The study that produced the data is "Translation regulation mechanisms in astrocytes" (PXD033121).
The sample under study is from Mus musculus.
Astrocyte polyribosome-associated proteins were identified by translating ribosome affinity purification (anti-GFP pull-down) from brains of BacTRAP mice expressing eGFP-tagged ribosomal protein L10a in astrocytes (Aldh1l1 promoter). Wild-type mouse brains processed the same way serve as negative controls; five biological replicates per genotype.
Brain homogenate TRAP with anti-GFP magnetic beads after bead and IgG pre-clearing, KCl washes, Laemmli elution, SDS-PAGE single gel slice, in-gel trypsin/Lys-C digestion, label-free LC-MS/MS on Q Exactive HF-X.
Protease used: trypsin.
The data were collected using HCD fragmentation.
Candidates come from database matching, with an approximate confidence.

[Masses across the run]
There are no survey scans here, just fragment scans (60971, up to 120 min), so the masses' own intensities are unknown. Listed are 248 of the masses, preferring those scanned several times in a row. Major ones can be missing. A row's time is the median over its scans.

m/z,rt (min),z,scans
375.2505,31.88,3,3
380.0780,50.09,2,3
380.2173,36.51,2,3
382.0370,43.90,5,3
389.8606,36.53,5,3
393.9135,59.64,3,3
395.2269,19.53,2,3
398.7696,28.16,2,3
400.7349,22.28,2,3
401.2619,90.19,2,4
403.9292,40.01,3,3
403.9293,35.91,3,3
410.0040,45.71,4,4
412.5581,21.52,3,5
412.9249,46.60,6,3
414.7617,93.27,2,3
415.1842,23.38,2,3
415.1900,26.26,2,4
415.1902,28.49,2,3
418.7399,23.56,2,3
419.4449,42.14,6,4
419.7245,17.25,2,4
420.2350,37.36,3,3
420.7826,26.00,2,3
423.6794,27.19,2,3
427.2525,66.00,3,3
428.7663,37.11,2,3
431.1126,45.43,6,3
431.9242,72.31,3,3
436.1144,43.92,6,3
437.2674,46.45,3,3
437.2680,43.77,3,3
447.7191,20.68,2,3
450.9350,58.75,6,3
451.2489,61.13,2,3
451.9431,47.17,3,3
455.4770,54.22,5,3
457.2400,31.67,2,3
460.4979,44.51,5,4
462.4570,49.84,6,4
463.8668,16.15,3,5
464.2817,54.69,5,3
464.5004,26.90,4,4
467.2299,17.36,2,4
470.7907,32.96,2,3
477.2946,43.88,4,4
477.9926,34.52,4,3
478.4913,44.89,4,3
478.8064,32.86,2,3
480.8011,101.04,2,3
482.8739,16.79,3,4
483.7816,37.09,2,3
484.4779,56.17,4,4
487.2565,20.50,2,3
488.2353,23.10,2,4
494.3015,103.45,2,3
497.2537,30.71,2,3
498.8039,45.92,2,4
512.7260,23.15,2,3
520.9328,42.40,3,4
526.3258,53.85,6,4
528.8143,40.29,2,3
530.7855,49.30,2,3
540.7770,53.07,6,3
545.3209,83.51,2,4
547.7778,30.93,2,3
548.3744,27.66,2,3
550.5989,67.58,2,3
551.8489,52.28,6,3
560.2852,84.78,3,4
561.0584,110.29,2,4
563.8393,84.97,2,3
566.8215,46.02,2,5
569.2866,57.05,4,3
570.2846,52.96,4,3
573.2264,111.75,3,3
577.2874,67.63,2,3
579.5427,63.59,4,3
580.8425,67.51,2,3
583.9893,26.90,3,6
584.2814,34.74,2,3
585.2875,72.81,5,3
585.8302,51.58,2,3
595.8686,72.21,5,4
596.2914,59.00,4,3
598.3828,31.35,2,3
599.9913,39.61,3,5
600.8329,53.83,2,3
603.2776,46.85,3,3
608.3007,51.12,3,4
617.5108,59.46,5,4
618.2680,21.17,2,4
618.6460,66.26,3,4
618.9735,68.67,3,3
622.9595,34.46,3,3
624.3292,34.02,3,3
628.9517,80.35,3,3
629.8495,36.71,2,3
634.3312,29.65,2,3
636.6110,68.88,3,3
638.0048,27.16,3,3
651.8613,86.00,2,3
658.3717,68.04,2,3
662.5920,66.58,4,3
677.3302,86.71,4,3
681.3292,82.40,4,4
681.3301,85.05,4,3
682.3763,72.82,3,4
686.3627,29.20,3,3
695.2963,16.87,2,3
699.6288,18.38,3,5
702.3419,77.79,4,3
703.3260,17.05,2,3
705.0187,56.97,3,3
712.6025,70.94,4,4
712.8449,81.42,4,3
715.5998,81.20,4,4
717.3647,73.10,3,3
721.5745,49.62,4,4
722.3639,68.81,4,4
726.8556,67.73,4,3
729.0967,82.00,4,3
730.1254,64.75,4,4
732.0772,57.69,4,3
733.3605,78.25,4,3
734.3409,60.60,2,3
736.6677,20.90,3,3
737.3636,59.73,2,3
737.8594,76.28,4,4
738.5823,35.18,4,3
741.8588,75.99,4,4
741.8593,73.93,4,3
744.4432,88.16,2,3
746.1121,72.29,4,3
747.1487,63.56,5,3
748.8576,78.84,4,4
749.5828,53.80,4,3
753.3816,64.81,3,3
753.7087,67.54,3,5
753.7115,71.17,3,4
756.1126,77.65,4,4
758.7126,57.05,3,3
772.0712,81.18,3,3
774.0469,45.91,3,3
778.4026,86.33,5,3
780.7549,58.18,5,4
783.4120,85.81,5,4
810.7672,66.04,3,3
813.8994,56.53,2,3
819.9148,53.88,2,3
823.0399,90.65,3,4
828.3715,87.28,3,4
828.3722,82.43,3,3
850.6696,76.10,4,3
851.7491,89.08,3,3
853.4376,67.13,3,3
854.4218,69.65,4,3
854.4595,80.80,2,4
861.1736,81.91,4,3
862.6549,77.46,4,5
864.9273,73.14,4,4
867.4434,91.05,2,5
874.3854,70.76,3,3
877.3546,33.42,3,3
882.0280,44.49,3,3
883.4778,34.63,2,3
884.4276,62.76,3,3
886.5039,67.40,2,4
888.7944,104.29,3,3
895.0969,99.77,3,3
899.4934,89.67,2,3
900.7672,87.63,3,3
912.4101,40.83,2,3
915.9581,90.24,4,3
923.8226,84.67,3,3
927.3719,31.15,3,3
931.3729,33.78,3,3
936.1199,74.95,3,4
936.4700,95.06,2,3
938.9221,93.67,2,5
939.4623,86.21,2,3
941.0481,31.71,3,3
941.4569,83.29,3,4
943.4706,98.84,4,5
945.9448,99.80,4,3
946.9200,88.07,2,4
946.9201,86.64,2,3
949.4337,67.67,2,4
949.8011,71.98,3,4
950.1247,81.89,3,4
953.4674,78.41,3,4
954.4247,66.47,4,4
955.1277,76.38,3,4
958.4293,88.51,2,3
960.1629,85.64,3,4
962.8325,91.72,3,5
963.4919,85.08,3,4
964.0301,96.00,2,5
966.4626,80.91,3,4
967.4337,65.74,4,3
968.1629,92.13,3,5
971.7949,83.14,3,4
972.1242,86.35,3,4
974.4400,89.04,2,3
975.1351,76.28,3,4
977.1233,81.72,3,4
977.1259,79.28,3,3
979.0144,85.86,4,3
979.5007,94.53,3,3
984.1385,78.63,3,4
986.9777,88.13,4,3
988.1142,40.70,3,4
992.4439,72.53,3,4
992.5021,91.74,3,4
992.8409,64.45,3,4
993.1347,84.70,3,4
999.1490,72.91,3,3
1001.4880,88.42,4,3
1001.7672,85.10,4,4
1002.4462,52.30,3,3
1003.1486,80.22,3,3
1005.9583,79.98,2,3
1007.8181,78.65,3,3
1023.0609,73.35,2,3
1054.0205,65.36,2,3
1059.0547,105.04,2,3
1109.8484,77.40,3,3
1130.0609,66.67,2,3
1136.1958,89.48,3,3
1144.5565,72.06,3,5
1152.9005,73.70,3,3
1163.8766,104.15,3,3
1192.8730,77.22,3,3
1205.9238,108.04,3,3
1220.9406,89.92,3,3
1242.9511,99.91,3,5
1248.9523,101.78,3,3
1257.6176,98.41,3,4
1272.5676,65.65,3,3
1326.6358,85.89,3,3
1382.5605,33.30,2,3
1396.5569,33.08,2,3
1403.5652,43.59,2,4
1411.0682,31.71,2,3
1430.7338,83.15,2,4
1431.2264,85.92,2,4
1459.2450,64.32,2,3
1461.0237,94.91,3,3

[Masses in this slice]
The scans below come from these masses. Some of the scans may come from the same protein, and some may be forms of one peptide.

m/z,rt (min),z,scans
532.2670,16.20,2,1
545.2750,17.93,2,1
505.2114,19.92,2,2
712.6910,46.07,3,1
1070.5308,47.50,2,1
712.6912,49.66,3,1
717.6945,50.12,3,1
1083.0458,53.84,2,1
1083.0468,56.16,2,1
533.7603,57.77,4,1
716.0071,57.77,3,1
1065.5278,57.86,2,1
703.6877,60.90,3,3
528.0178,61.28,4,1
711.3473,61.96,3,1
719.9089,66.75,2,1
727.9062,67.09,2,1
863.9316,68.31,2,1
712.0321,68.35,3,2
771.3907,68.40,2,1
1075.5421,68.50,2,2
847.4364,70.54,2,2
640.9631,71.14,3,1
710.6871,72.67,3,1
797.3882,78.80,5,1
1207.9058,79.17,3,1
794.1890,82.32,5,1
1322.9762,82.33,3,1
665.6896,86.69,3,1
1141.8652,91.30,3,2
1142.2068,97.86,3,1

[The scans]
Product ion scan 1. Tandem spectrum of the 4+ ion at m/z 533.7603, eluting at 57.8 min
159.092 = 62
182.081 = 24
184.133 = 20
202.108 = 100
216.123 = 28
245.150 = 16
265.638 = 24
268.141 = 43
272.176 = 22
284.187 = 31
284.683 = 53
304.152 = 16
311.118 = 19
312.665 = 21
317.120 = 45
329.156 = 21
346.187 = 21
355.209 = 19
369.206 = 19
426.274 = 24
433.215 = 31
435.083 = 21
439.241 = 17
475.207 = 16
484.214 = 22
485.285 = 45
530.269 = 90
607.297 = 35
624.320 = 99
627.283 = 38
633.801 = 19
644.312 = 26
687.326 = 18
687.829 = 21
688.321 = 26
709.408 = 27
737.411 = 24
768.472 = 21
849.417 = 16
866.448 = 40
Leading candidate: none found

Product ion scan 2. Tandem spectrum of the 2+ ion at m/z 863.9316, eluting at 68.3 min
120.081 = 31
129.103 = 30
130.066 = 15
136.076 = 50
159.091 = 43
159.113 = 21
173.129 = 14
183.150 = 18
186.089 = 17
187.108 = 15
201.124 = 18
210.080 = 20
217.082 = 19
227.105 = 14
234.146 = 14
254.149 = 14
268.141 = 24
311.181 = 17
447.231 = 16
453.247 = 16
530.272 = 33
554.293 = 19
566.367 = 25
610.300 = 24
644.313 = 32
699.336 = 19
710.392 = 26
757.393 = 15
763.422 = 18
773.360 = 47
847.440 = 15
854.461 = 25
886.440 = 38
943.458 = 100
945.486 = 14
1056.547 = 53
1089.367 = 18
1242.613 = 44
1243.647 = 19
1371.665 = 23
Leading candidate: GQGLEWIGEINPSNGR (very high, 99%)
Interpreted peaks: imm W 159.091; b2 186.089; y5 530.272; y6 644.313; y7 757.393; y8 886.440; y9 943.458; y10 1056.547; y11 1242.613; y12 1371.665

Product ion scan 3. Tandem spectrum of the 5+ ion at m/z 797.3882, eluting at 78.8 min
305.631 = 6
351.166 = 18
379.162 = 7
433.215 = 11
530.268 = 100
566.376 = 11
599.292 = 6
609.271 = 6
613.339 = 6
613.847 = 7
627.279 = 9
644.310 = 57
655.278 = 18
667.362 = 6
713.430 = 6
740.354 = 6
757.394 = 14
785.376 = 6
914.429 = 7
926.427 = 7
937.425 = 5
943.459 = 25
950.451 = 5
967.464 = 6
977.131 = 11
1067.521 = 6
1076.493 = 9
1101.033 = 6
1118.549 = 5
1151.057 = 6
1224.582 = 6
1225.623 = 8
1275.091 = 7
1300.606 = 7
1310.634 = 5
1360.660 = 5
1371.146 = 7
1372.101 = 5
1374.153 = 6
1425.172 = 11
Leading candidate: ASGYTFTSYWM(ox)HWVK(me)QRPGQGLEWIGEINPSNGR (very low, 10%); ASGYTFTSYWMHWVK(me)QRP(ox)GQGLEWIGEINPSNGR (very low, 5%); ASGYTFTSYWM(ox)HWVKQRPGQGLE(me)WIGEINPSNGR (very low, 5%); ASGYTFTSYWM(ox)HWVKQR(me)PGQGLEWIGEINPSNGR (very low, 5%)
Same sequence; the site is what is uncertain.
Interpreted peaks (best match): a4 351.166; b4 379.162; y4 433.215; y5 530.268; b6-H2O 609.271; b6 627.279; y6 644.310; y7 757.394; b23+++ 914.429; y9-NH3 926.427; y9 943.459; b23++ 1371.146

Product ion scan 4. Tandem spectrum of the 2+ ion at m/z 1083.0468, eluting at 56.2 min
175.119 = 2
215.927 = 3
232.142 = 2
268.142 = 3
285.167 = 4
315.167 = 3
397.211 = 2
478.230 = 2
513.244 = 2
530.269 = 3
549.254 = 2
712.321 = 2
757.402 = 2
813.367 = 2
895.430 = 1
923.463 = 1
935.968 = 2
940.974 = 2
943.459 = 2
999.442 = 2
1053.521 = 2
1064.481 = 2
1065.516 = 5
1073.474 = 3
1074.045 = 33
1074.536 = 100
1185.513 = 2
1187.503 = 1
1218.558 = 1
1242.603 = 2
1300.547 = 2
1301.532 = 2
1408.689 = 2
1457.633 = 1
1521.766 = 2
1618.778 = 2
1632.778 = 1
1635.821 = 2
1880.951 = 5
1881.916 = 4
Leading candidate: QRPGQGLE(cam)WIGEINPSNGR (very low, 35%)
Interpreted peaks: y1 175.119; y2 232.142; b2-NH3 268.142; b2 285.167; y5-NH3 513.244; y5 530.269; y7 757.402; b8 923.463; y17++ 940.974; y9 943.459; precursor-H2O++ 1074.045; precursor-NH3++ 1074.536; y11 1242.603; b12 1408.689; b13 1521.766; b14-NH3 1618.778; b14 1635.821; y17 1880.951

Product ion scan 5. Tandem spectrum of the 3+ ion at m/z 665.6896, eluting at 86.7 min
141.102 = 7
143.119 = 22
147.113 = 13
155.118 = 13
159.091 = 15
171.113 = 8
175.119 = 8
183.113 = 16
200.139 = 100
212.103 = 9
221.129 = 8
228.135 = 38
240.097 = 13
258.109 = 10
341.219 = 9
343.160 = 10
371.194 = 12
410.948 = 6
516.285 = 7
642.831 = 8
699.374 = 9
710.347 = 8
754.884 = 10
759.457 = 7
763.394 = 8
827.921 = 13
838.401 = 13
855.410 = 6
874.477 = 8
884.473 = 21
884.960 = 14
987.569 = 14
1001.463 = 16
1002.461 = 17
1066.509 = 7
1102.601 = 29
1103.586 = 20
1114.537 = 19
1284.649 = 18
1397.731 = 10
Leading candidate: NLIEQIGLLYQEYRDK (very high, 99%)
Interpreted peaks: IG-CO internal 143.119; y1 147.113; IG internal 171.113; a2 200.139; b2 228.135; EQ-H2O internal 240.097; EQ internal 258.109; b3 341.219; IEQ internal 371.194; y10++ 642.831; y11++ 699.374; y5 710.347; y12-NH3++ 754.884; y12++ 763.394; y13++ 827.921; y6 838.401; y14++ 884.473; y7 1001.463; y7 isotope 1002.461; y8 1114.537; y10 1284.649; y11 1397.731

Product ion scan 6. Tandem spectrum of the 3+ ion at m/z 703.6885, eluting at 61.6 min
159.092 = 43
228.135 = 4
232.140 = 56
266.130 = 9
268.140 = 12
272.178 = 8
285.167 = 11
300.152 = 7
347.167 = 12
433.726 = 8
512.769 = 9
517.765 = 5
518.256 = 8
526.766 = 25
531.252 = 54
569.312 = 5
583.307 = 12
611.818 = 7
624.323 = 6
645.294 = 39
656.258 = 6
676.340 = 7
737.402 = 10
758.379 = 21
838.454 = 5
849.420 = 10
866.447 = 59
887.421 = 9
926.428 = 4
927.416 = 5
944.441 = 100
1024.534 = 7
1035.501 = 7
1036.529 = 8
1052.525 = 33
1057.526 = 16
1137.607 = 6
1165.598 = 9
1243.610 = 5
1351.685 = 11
Leading candidate: QRPGQGLEWIGEINPSN(deam)GR (very high, 99%)
Interpreted peaks: imm W 159.092; IN internal 228.135; y2 232.140; y5++ 266.130; b2-NH3 268.140; b2 285.167; GLE internal 300.152; y3 347.167; b8++ 433.726; b9-H2O++ 517.765; b9-NH3++ 518.256; b9++ 526.766; y5 531.252; b10++ 583.307; b11++ 611.818; b6 624.323; y6 645.294; b12++ 676.340; b7 737.402; y7 758.379; a8 838.454; b8-NH3 849.420; b8 866.447; y8 887.421; y9-H2O 926.428; y9-NH3 927.416; y9 944.441; a9 1024.534; b9-NH3 1035.501; b9 1052.525; y10 1057.526; y11 1243.610; b12 1351.685

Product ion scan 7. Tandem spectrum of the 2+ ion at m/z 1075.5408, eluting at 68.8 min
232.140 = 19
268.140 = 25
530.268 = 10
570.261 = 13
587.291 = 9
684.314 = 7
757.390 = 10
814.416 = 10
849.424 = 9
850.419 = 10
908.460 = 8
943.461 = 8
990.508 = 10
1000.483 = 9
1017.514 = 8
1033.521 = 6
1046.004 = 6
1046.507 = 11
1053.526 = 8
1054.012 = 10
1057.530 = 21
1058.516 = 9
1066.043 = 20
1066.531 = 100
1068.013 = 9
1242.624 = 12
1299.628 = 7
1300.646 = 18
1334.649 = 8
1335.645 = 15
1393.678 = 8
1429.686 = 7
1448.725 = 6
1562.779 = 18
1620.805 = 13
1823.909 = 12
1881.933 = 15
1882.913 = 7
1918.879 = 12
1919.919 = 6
Leading candidate: (ac)-QRPGQGLEWIGEINPSNGR (low, 40%)
Interpreted peaks: y2 232.140; y5 530.268; y7 757.390; b8 908.460; y9 943.461; y18++ 990.508; precursor-H2O++ 1066.531; y11 1242.624; b12 1393.678; b14 1620.805; y17 1823.909

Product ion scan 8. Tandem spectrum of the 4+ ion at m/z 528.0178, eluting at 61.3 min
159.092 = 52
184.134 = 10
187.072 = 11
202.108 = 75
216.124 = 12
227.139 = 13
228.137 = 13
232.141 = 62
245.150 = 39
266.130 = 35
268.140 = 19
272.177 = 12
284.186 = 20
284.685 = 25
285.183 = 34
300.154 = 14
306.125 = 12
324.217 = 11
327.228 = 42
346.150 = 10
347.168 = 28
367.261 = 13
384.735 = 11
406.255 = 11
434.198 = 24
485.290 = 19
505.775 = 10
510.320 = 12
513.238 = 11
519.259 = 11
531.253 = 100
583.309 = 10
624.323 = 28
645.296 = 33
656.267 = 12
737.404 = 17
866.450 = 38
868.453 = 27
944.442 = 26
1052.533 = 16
The same neutral mass as scan 6, at another charge and at about the same time. Shared peaks include that scan's b9, b10++, y2, y3, y5, y5++, y6 and y9.
Leading candidate: QRPGQGLEWIGEINPSN(deam)GR (very high, 99%)
Interpreted peaks: imm W 159.092; GE internal 187.072; y2 232.141; y5++ 266.130; b2-NH3 268.140; GLE internal 300.154; y3 347.168; y4 434.198; y5-H2O 513.238; y5 531.253; b10++ 583.309; b6 624.323; y6 645.296; b7 737.404; b8 866.450; y9 944.442; b9 1052.533

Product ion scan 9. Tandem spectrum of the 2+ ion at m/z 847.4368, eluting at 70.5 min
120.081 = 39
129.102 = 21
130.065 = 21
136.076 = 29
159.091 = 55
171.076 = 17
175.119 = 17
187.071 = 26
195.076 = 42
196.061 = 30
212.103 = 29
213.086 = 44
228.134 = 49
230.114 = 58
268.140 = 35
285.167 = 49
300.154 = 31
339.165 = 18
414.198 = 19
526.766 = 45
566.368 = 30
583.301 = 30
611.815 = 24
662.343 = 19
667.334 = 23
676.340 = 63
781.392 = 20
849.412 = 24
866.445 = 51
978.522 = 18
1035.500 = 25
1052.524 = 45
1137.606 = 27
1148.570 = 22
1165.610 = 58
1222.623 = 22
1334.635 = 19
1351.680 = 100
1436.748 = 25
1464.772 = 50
Against scan 8, the neutral mass is about 415.18 Da lighter. The peaks in common include scan 8's b8, b9 and b10++. Moved by the same mass: that scan's y6 to 230.114 (y2 here).
Leading candidate: QRPGQGLEWIGEINP (very high, 99%)
Interpreted peaks: imm W 159.091; GE internal 187.071; y2-H2O 212.103; y2-NH3 213.086; IN internal 228.134; y2 230.114; b2-NH3 268.140; b2 285.167; GLE internal 300.154; GEIN internal 414.198; b9++ 526.766; b10++ 583.301; b11++ 611.815; b12-H2O++ 667.334; b12++ 676.340; b14-NH3++ 781.392; b8-NH3 849.412; b8 866.445; b9-NH3 1035.500; b9 1052.524; b10-NH3 1148.570; b10 1165.610; b11 1222.623; b12-NH3 1334.635; b12 1351.680; b13 1464.772

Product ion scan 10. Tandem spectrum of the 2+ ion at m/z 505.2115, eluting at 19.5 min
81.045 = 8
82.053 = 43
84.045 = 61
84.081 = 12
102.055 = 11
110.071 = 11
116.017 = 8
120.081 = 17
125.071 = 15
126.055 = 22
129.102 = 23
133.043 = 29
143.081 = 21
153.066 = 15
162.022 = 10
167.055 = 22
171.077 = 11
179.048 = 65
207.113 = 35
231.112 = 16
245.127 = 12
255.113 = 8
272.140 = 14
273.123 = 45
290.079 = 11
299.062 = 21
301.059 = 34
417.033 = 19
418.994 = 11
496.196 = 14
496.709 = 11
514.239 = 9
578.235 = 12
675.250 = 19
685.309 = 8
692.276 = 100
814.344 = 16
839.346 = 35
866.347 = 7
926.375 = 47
Leading candidate: none found

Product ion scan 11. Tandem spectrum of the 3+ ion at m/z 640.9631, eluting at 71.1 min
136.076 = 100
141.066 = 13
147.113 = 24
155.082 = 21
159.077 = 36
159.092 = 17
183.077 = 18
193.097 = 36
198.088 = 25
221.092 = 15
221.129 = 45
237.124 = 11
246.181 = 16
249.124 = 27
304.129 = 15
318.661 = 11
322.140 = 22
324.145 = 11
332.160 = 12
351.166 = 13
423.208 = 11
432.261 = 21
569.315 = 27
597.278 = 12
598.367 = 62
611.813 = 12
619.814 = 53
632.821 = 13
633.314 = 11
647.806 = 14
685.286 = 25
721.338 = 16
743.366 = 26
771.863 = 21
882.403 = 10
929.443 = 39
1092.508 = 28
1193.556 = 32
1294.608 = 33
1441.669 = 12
Leading candidate: ASGYTFTSYWM(cam)HWVK (moderate, 70%)
Interpreted peaks: imm Y 136.076; b2-H2O 141.066; y1 147.113; b2 159.077; imm W 159.092; GY-CO internal 193.097; b3-H2O 198.088; GY internal 221.092; TF-CO internal 221.129; y2 246.181; TF internal 249.124; GYT-H2O internal 304.129; GYT internal 322.140; HW internal 324.145; y3 432.261; y4 569.315; y8++ 597.278; y9++ 647.806; y10++ 721.338; y11++ 771.863; y8 1193.556; y9 1294.608; y10 1441.669

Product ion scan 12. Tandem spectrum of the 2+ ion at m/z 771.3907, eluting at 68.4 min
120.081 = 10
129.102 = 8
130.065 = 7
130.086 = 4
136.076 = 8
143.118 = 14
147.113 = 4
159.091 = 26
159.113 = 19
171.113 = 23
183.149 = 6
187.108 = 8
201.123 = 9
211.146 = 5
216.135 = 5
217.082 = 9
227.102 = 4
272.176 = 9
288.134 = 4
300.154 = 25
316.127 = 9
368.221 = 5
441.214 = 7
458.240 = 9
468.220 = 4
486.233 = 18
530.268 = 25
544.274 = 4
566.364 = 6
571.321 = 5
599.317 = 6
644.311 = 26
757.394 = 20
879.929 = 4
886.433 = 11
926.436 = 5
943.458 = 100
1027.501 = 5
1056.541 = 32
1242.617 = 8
Relative to scan 2, this peptide measures about 185.08 Da lighter. Shared peaks include that scan's y5, y6, y7, y8, y9, y10 and y11.
Leading candidate: GLEWIGEINPSNGR (very high, 99%)
Interpreted peaks: a2 143.118; imm W 159.091; b2 171.113; EW-CO internal 288.134; b3 300.154; EW internal 316.127; a4 458.240; b4-H2O 468.220; b4 486.233; y5 530.268; a5 571.321; b5 599.317; y6 644.311; y7 757.394; y8 886.433; y9-NH3 926.436; y9 943.458; y10 1056.541; y11 1242.617

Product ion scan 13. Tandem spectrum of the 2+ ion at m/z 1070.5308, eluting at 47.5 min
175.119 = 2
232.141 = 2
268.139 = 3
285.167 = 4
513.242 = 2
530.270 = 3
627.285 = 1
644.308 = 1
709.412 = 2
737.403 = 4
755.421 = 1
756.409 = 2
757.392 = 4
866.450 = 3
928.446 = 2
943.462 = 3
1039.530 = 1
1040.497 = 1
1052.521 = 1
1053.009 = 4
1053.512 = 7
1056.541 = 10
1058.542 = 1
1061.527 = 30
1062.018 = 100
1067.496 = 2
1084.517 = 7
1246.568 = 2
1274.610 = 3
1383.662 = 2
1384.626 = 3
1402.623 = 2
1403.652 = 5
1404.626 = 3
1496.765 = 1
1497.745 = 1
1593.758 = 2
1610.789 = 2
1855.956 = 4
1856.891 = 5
Against scan 6, this peptide measures about 31.00 Da heavier. Shared peaks include that scan's b2, b7, b8 and y2. Moved by the same mass: that scan's y11 to 1274.610.
Leading candidate: QRPGQGLEW(diox)IGEINPSNGR (high, 90%)
Interpreted peaks: y1 175.119; y2 232.141; b2-NH3 268.139; b2 285.167; y5-NH3 513.242; y5 530.270; y6-NH3 627.285; y6 644.308; a7 709.412; b7 737.403; y7 757.392; b8 866.450; y17++ 928.446; y9 943.462; y10-NH3 1039.530; y10 1056.541; precursor-H2O++ 1061.527; precursor-NH3++ 1062.018; b9-NH3 1067.496; b9 1084.517; y11 1274.610; b12 1383.662; y12 1403.652; b13 1496.765; b14-NH3 1593.758; b14 1610.789

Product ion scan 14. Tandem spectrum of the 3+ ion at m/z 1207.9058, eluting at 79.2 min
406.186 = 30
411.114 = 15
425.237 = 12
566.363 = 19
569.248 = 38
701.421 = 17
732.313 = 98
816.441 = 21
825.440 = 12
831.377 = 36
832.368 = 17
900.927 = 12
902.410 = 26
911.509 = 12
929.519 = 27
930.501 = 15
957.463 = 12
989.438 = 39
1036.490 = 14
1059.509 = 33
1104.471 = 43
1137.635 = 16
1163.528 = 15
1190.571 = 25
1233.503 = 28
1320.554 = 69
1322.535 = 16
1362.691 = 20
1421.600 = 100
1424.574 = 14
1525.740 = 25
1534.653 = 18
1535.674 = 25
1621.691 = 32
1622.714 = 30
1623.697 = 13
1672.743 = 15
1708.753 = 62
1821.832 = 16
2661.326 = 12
Leading candidate: SKATLTVDKSSSTAYMQ(deam)LSSLTSEDSAVYYC(cam)AR (moderate, 80%); SKATLTVDKSSSTAYMQLSSLTSEDSAVYYC(cam)AR picked at isotope +1 (very low, 10%)
The 1 Da shift has two readings: isotope or deamidation.
Interpreted peaks (best match): y3 406.186; y4 569.248; b7 701.421; y5 732.313; b8 816.441; y6 831.377; b17++ 900.927; y7 902.410; b18++ 957.463; y8 989.438; y9 1104.471; y10 1233.503; y11 1320.554; y12 1421.600; y13 1534.653; y14 1621.691; y15 1708.753; y16 1821.832

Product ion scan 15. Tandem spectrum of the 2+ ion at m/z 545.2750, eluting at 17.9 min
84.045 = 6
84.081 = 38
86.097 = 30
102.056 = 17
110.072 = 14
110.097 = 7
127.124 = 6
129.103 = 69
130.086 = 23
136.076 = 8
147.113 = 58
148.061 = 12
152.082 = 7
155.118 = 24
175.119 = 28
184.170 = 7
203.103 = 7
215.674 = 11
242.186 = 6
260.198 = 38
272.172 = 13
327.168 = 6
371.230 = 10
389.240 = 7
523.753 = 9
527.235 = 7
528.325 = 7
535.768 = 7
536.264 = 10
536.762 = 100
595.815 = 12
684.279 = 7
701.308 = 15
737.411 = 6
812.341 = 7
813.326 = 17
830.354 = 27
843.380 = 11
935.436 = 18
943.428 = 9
Leading candidate: (+26)-KGDSSAEELK (high, 90%)
Interpreted peaks: imm E-H2O 84.045; imm K-NH3 84.081; imm L/I 86.097; imm E 102.056; a1 127.124; y1-H2O 129.103; y1-NH3 130.086; y1 147.113; b1 155.118; y2-H2O 242.186; y2 260.198; b3 327.168; y3-H2O 371.230; y3 389.240; precursor-H2O++ 536.264; precursor-NH3++ 536.762; b7-NH3 684.279; b7 701.308; b8-H2O 812.341; b8-NH3 813.326; b8 830.354; y9 935.436; b9 943.428

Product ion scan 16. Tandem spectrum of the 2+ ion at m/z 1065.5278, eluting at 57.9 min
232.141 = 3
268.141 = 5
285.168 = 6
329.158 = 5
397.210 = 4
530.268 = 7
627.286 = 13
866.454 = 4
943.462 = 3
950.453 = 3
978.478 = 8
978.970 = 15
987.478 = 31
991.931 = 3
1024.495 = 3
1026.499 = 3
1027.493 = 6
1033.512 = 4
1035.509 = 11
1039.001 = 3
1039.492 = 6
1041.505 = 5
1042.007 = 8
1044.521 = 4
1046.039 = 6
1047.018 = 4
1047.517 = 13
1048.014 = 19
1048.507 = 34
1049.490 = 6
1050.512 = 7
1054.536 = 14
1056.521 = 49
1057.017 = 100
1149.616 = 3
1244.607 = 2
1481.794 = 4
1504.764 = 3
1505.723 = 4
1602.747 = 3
Leading candidate: unassigned

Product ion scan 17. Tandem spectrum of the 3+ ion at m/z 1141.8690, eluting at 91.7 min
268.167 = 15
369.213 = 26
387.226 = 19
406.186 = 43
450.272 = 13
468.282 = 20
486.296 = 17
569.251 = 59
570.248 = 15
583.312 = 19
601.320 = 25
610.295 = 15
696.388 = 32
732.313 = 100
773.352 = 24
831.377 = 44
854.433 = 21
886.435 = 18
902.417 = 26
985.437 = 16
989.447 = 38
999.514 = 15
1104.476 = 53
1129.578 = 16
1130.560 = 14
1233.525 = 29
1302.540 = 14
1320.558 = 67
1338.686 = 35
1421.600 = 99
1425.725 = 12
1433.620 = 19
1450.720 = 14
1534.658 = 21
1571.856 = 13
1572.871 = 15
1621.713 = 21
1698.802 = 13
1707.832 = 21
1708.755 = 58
Leading candidate: ATLTVDKSSSTAYM(ox)QLSSLTSEDSAVYYC(cam)AR picked at isotope +2 (very high, 99%)
Interpreted peaks: b3-H2O 268.167; b4-H2O 369.213; b4 387.226; y3 406.186; b5-H2O 468.282; b5 486.296; y4 569.251; b6-H2O 583.312; b6 601.320; y5 732.313; y6 831.377; b9-NH3 886.435; y7 902.417; y8 989.447; y9 1104.476; y10 1233.525; y11-H2O 1302.540; y11 1320.558; y12 1421.600; y13 1534.658; y14 1621.713; y15 1708.755

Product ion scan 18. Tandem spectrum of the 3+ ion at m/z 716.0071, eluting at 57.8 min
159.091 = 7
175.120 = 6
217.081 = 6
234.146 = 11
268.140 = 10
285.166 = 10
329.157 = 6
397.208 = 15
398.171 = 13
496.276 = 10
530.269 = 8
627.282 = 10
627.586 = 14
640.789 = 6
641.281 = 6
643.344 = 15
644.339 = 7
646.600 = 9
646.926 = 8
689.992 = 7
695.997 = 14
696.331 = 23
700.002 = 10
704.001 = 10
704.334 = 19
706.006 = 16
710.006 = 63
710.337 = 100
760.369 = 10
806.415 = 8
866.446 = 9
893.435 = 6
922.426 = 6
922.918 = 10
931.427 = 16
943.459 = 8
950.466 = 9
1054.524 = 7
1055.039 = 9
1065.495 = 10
Leading candidate: not identified

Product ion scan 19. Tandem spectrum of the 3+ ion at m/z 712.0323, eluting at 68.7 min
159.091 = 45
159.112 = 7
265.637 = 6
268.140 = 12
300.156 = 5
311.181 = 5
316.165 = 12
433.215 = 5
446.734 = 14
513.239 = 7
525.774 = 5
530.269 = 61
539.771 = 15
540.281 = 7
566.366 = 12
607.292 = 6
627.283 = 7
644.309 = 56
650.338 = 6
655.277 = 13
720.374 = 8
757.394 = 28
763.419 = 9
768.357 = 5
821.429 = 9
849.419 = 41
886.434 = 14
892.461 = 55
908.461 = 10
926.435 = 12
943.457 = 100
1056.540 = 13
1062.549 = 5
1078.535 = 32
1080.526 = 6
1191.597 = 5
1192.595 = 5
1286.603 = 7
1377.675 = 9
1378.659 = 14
Relative to scan 13, this peptide measures about 5.97 Da lighter. The peaks in common include that scan's y5, y6, y7, y9 and y10. Moved by the same mass: scan 13's b9 to 1078.535, b12 to 1377.675.
Leading candidate: (+26)-QRPGQGLEWIGEINPSNGR (moderate, 80%)
Interpreted peaks: imm W 159.091; y5++ 265.637; GLE internal 300.156; b2 311.181; y4 433.215; b8++ 446.734; y5-NH3 513.239; y5 530.269; b9++ 539.771; y6-NH3 627.283; y6 644.309; b6 650.338; y7 757.394; b7 763.419; y8 886.434; b8 892.461; y9-NH3 926.435; y9 943.457; y10 1056.540; b9 1078.535; b12 1377.675

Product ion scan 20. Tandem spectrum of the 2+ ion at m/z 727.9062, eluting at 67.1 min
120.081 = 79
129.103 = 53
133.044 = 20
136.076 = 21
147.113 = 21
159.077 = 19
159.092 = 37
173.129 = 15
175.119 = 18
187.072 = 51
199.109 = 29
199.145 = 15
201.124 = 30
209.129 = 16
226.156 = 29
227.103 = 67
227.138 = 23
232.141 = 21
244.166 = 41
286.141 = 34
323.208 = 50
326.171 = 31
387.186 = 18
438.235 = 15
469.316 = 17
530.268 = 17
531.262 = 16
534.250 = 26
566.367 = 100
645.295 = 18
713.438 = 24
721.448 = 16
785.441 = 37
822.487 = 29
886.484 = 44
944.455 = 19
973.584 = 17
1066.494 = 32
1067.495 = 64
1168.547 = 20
Leading candidate: (ac)-LATQLTGPVM(ox)PIR (very low, 35%)
Interpreted peaks: y1 175.119; a2 199.145; b2-H2O 209.129; b2 227.138; b4-H2O 438.235; y7 785.441; y8-CH4SO 822.487; y8 886.484

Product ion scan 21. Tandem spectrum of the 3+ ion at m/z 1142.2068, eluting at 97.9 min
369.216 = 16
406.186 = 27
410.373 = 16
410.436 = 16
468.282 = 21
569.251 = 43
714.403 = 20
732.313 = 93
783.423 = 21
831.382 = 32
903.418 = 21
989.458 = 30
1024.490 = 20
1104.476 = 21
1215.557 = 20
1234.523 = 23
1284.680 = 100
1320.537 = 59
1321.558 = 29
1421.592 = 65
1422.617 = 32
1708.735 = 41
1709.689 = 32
Leading candidate: ATLTVDKSSSTAYM(ox)QLSSLTSEDSAVYYC(cam)AR picked at isotope +3 (high, 85%)
Interpreted peaks: b4-H2O 369.216; y3 406.186; b5-H2O 468.282; y4 569.251; y5 732.313; y6 831.382; y8 989.458; y9 1104.476; y11 1320.537; y12 1421.592; y15 1708.735

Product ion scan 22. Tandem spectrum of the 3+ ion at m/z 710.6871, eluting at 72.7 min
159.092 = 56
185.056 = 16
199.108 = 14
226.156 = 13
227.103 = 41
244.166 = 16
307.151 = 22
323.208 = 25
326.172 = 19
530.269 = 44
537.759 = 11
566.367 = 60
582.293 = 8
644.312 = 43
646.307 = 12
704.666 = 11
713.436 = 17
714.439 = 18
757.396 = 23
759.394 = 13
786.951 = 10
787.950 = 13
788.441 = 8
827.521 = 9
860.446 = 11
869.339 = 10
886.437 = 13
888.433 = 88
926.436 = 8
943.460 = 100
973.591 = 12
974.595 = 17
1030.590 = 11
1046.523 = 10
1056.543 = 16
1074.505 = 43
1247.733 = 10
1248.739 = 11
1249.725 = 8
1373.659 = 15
Leading candidate: unknown

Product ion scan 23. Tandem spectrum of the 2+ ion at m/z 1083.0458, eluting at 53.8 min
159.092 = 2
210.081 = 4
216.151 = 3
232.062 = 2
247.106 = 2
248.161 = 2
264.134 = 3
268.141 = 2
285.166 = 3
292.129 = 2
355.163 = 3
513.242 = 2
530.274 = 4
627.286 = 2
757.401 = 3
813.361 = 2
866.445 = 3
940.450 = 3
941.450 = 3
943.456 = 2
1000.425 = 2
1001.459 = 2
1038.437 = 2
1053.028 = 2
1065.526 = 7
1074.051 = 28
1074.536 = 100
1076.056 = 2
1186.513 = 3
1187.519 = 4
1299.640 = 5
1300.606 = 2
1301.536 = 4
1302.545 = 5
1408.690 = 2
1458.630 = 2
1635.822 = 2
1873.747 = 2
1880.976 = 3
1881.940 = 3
Leading candidate: QRPGQGLEWIGE(cam)INPSNGR (very low, 35%)
Interpreted peaks: imm W 159.092; b2-NH3 268.141; b2 285.166; y5-NH3 513.242; y6-NH3 627.286; b8 866.445; y8 943.456; precursor-NH3++ 1074.536; y11 1299.640; b12 1408.690; b14 1635.822

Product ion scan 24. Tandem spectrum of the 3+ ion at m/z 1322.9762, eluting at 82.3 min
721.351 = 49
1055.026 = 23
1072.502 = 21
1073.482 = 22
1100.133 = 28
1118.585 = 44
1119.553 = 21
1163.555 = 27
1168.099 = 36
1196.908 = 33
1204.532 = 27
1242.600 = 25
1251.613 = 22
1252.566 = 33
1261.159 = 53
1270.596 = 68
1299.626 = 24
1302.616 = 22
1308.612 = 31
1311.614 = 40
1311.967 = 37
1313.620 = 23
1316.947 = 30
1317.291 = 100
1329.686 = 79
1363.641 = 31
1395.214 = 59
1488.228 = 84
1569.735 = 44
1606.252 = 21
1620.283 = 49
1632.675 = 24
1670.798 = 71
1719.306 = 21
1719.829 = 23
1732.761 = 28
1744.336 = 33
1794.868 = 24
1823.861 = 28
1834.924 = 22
Leading candidate: not identified

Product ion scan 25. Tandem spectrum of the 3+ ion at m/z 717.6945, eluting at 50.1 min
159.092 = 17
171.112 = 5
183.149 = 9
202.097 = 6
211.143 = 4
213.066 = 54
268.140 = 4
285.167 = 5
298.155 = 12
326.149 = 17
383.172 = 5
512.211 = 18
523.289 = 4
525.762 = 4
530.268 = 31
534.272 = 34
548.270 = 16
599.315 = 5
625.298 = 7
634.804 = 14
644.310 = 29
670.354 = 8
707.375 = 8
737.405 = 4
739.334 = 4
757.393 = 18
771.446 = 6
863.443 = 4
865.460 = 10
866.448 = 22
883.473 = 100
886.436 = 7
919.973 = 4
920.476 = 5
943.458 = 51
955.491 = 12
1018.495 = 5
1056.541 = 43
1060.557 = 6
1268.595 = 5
Leading candidate: unidentified

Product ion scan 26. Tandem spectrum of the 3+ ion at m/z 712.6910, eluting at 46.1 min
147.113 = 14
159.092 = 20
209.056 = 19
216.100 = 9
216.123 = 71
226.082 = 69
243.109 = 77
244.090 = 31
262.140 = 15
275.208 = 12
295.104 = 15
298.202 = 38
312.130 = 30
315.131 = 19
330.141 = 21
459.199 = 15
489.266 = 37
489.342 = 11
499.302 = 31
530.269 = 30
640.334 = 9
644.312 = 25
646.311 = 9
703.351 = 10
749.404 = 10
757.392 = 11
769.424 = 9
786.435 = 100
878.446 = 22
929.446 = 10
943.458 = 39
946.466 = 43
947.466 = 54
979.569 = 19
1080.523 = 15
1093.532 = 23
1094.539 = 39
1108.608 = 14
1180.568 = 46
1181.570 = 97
Leading candidate: no peptide assigned

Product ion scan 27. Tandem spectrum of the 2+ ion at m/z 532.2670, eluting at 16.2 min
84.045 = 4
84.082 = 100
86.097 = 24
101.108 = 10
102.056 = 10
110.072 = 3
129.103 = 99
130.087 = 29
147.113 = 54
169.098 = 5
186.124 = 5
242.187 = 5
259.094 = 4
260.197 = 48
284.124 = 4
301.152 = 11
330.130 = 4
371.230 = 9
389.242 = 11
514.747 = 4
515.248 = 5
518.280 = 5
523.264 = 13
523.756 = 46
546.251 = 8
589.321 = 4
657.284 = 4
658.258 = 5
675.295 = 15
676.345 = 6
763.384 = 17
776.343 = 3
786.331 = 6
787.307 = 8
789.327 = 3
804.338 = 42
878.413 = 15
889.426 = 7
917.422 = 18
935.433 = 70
Relative to scan 15, the neutral mass is about 26.02 Da lighter. Shared peaks include that scan's y1, y2, y3 and y9. Moved by the same mass: scan 15's b3 to 301.152, b7 to 675.295, b8 to 804.338, b9 to 917.422.
Leading candidate: KGDSSAEELK (very high, 99%)
Interpreted peaks: imm E-H2O 84.045; imm K-NH3 84.082; imm L/I 86.097; a1 101.108; imm E 102.056; y1-H2O 129.103; y1-NH3 130.087; y1 147.113; b2-NH3 169.098; b2 186.124; y2-H2O 242.187; EE internal 259.094; y2 260.197; b3-NH3 284.124; b3 301.152; AEE internal 330.130; y3-H2O 371.230; y3 389.242; y4 518.280; precursor-H2O++ 523.264; precursor-NH3++ 523.756; b6 546.251; y5 589.321; b7-H2O 657.284; b7 675.295; y6 676.345; y7 763.384; a8 776.343; b8-H2O 786.331; b8-NH3 787.307; b8 804.338; y8 878.413; a9 889.426; b9 917.422; y9 935.433

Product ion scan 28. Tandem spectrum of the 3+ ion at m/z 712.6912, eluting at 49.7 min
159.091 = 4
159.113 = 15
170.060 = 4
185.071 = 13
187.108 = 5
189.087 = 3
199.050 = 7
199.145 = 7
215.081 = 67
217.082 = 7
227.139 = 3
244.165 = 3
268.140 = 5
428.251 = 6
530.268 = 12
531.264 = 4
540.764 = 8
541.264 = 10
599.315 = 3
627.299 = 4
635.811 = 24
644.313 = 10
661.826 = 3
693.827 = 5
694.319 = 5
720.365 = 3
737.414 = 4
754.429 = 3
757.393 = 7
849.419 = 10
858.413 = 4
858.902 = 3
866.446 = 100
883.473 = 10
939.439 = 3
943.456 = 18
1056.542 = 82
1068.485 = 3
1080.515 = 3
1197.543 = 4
Leading candidate: none found

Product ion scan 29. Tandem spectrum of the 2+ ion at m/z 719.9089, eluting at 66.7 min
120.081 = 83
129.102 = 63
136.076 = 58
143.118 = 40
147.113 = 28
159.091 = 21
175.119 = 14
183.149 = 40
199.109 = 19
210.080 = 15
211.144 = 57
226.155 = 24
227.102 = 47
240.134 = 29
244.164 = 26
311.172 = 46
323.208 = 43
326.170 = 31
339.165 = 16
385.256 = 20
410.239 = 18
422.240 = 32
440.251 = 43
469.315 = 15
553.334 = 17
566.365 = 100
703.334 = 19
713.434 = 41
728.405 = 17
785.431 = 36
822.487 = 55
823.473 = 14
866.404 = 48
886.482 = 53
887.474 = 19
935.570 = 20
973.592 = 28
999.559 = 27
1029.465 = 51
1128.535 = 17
Leading candidate: (+26)-LATQLTGPVM(ox)PIR (high, 85%)
Interpreted peaks: y1 175.119; a2 183.149; b2 211.144; y3 385.256; b4-H2O 422.240; b4 440.251; b5 553.334; y6 728.405; y7 785.431; y8-CH4SO 822.487; y8 886.482; y9-CH4SO 935.570; y9 999.559

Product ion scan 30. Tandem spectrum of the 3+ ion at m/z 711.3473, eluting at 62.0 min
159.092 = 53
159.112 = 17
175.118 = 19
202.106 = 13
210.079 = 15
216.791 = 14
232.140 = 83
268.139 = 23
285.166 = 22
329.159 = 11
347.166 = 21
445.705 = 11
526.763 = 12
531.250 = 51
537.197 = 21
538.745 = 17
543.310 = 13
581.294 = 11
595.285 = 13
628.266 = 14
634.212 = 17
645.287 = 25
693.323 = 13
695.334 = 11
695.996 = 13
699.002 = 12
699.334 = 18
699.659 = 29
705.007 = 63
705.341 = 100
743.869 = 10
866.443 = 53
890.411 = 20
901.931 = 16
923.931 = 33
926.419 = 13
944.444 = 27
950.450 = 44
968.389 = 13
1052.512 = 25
Leading candidate: QRPGQGLEWIGEINPSNGR with an aluminium ion in place of three protons (+23.958 Da); the site is not settled (low, 40%)
Interpreted peaks: imm W 159.092; y1 175.118; y2 232.140; b2-NH3 268.139; b2 285.166; y3-NH3 329.159; b8++ 445.705; b9++ 538.745; b10++ 595.285; precursor-H2O+++ 705.341; b8 890.411; y9-NH3 926.419

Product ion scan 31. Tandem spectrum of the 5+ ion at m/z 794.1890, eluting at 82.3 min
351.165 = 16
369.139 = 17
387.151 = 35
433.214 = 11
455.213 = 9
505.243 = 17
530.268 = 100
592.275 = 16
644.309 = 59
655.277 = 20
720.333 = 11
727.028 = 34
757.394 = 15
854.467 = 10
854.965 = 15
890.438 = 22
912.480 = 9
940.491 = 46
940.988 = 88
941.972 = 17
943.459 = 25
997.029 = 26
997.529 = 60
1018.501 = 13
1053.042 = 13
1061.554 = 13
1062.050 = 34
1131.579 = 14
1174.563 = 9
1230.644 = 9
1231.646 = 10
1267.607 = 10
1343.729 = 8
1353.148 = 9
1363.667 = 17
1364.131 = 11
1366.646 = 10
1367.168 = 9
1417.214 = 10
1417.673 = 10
Leading candidate: ASGYTFTSYWMHWVKQRPGQGLE(me)WIGEINPSNGR (very low, 15%); ASGYTFTSYWMHWVKQR(me)PGQGLEWIGEINPSNGR (very low, 10%); ASGYTFTSYWMHWVK(me)QRPGQGLEWIGEINPSNGR (very low, 10%)
Same sequence; the site is what is uncertain.
Interpreted peaks (best match): y4 433.214; y5 530.268; y6 644.309; y7 757.394; y9 943.459

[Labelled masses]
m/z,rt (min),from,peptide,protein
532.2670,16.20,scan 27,KGDSSAEELK,Rpl13
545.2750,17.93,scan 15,(+26)-KGDSSAEELK,Rpl13
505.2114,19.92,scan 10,not assigned,-
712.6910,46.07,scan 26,not assigned,-
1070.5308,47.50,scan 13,QRPGQGLEW(diox)IGEINPSNGR,Ighv1-62
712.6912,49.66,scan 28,not assigned,-
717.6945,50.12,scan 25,not assigned,-
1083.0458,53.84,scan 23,QRPGQGLEWIGE(cam)INPSNGR (only a guess),"Ighv1-62, if the peptide is right"
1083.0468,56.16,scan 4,QRPGQGLE(cam)WIGEINPSNGR (only a guess),"Ighv1-62, if the peptide is right"
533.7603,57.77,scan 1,not assigned,-
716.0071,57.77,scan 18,not assigned,-
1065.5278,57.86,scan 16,not assigned,-
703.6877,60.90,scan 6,QRPGQGLEWIGEINPSN(deam)GR,Ighv1-62
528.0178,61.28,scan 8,QRPGQGLEWIGEINPSN(deam)GR,Ighv1-62
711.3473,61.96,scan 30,QRPGQGLEWIGEINPSNGR + an aluminium ion in place of three protons (+23.958 Da) (site open) (only a guess),"Ighv1-62, if the peptide is right"
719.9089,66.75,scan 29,(+26)-LATQLTGPVM(ox)PIR,Rpl13
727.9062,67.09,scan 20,(ac)-LATQLTGPVM(ox)PIR (only a guess),"Rpl13, if the peptide is right"
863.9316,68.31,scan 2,GQGLEWIGEINPSNGR,Ighv1-62
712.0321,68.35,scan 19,(+26)-QRPGQGLEWIGEINPSNGR (uncertain),"Ighv1-62, if the peptide is right"
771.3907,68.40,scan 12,GLEWIGEINPSNGR,Ighv1-62
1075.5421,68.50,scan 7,(ac)-QRPGQGLEWIGEINPSNGR (only a guess),"Ighv1-62, if the peptide is right"
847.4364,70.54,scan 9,QRPGQGLEWIGEINP,Ighv1-62
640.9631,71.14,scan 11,ASGYTFTSYWM(cam)HWVK (uncertain),"Ighv1-62 (or a close relative), if the peptide is right"
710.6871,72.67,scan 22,not assigned,-
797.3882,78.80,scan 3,ASGYTFTSYWM(ox)HWVK(me)QRPGQGLEWIGEINPSNGR (only a guess),"Ighv1-62, if the peptide is right"
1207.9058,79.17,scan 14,SKATLTVDKSSSTAYMQ(deam)LSSLTSEDSAVYYC(cam)AR (uncertain),Ighv1-62
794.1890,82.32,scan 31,ASGYTFTSYWMHWVKQRPGQGLE(me)WIGEINPSNGR (only a guess),"Ighv1-62, if the peptide is right"
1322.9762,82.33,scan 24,not assigned,-
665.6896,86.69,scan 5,NLIEQIGLLYQEYRDK,Ngef
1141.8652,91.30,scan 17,ATLTVDKSSSTAYM(ox)QLSSLTSEDSAVYYC(cam)AR picked at isotope +2,Ighv1-62
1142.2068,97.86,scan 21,ATLTVDKSSSTAYM(ox)QLSSLTSEDSAVYYC(cam)AR picked at isotope +3,Ighv1-62

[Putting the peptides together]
- Scans 2, 6, 8, 9, 12, 13, 14, 17 and 21: 6 peptides of IgG1 heavy chain VDJ region (Ighv1-62, X5J5R3). These scans cover residues 31-49 and 58-90 of its 115 residues. Scans 3, 4, 7, 11, 19, 23, 30 and 31 may belong here too.
- Scans 15, 27 and 29: 2 peptides of Large ribosomal subunit protein eL13 (Rpl13, P47963). These scans cover residues 136-158 of its 211 residues. Scan 20 may belong here too.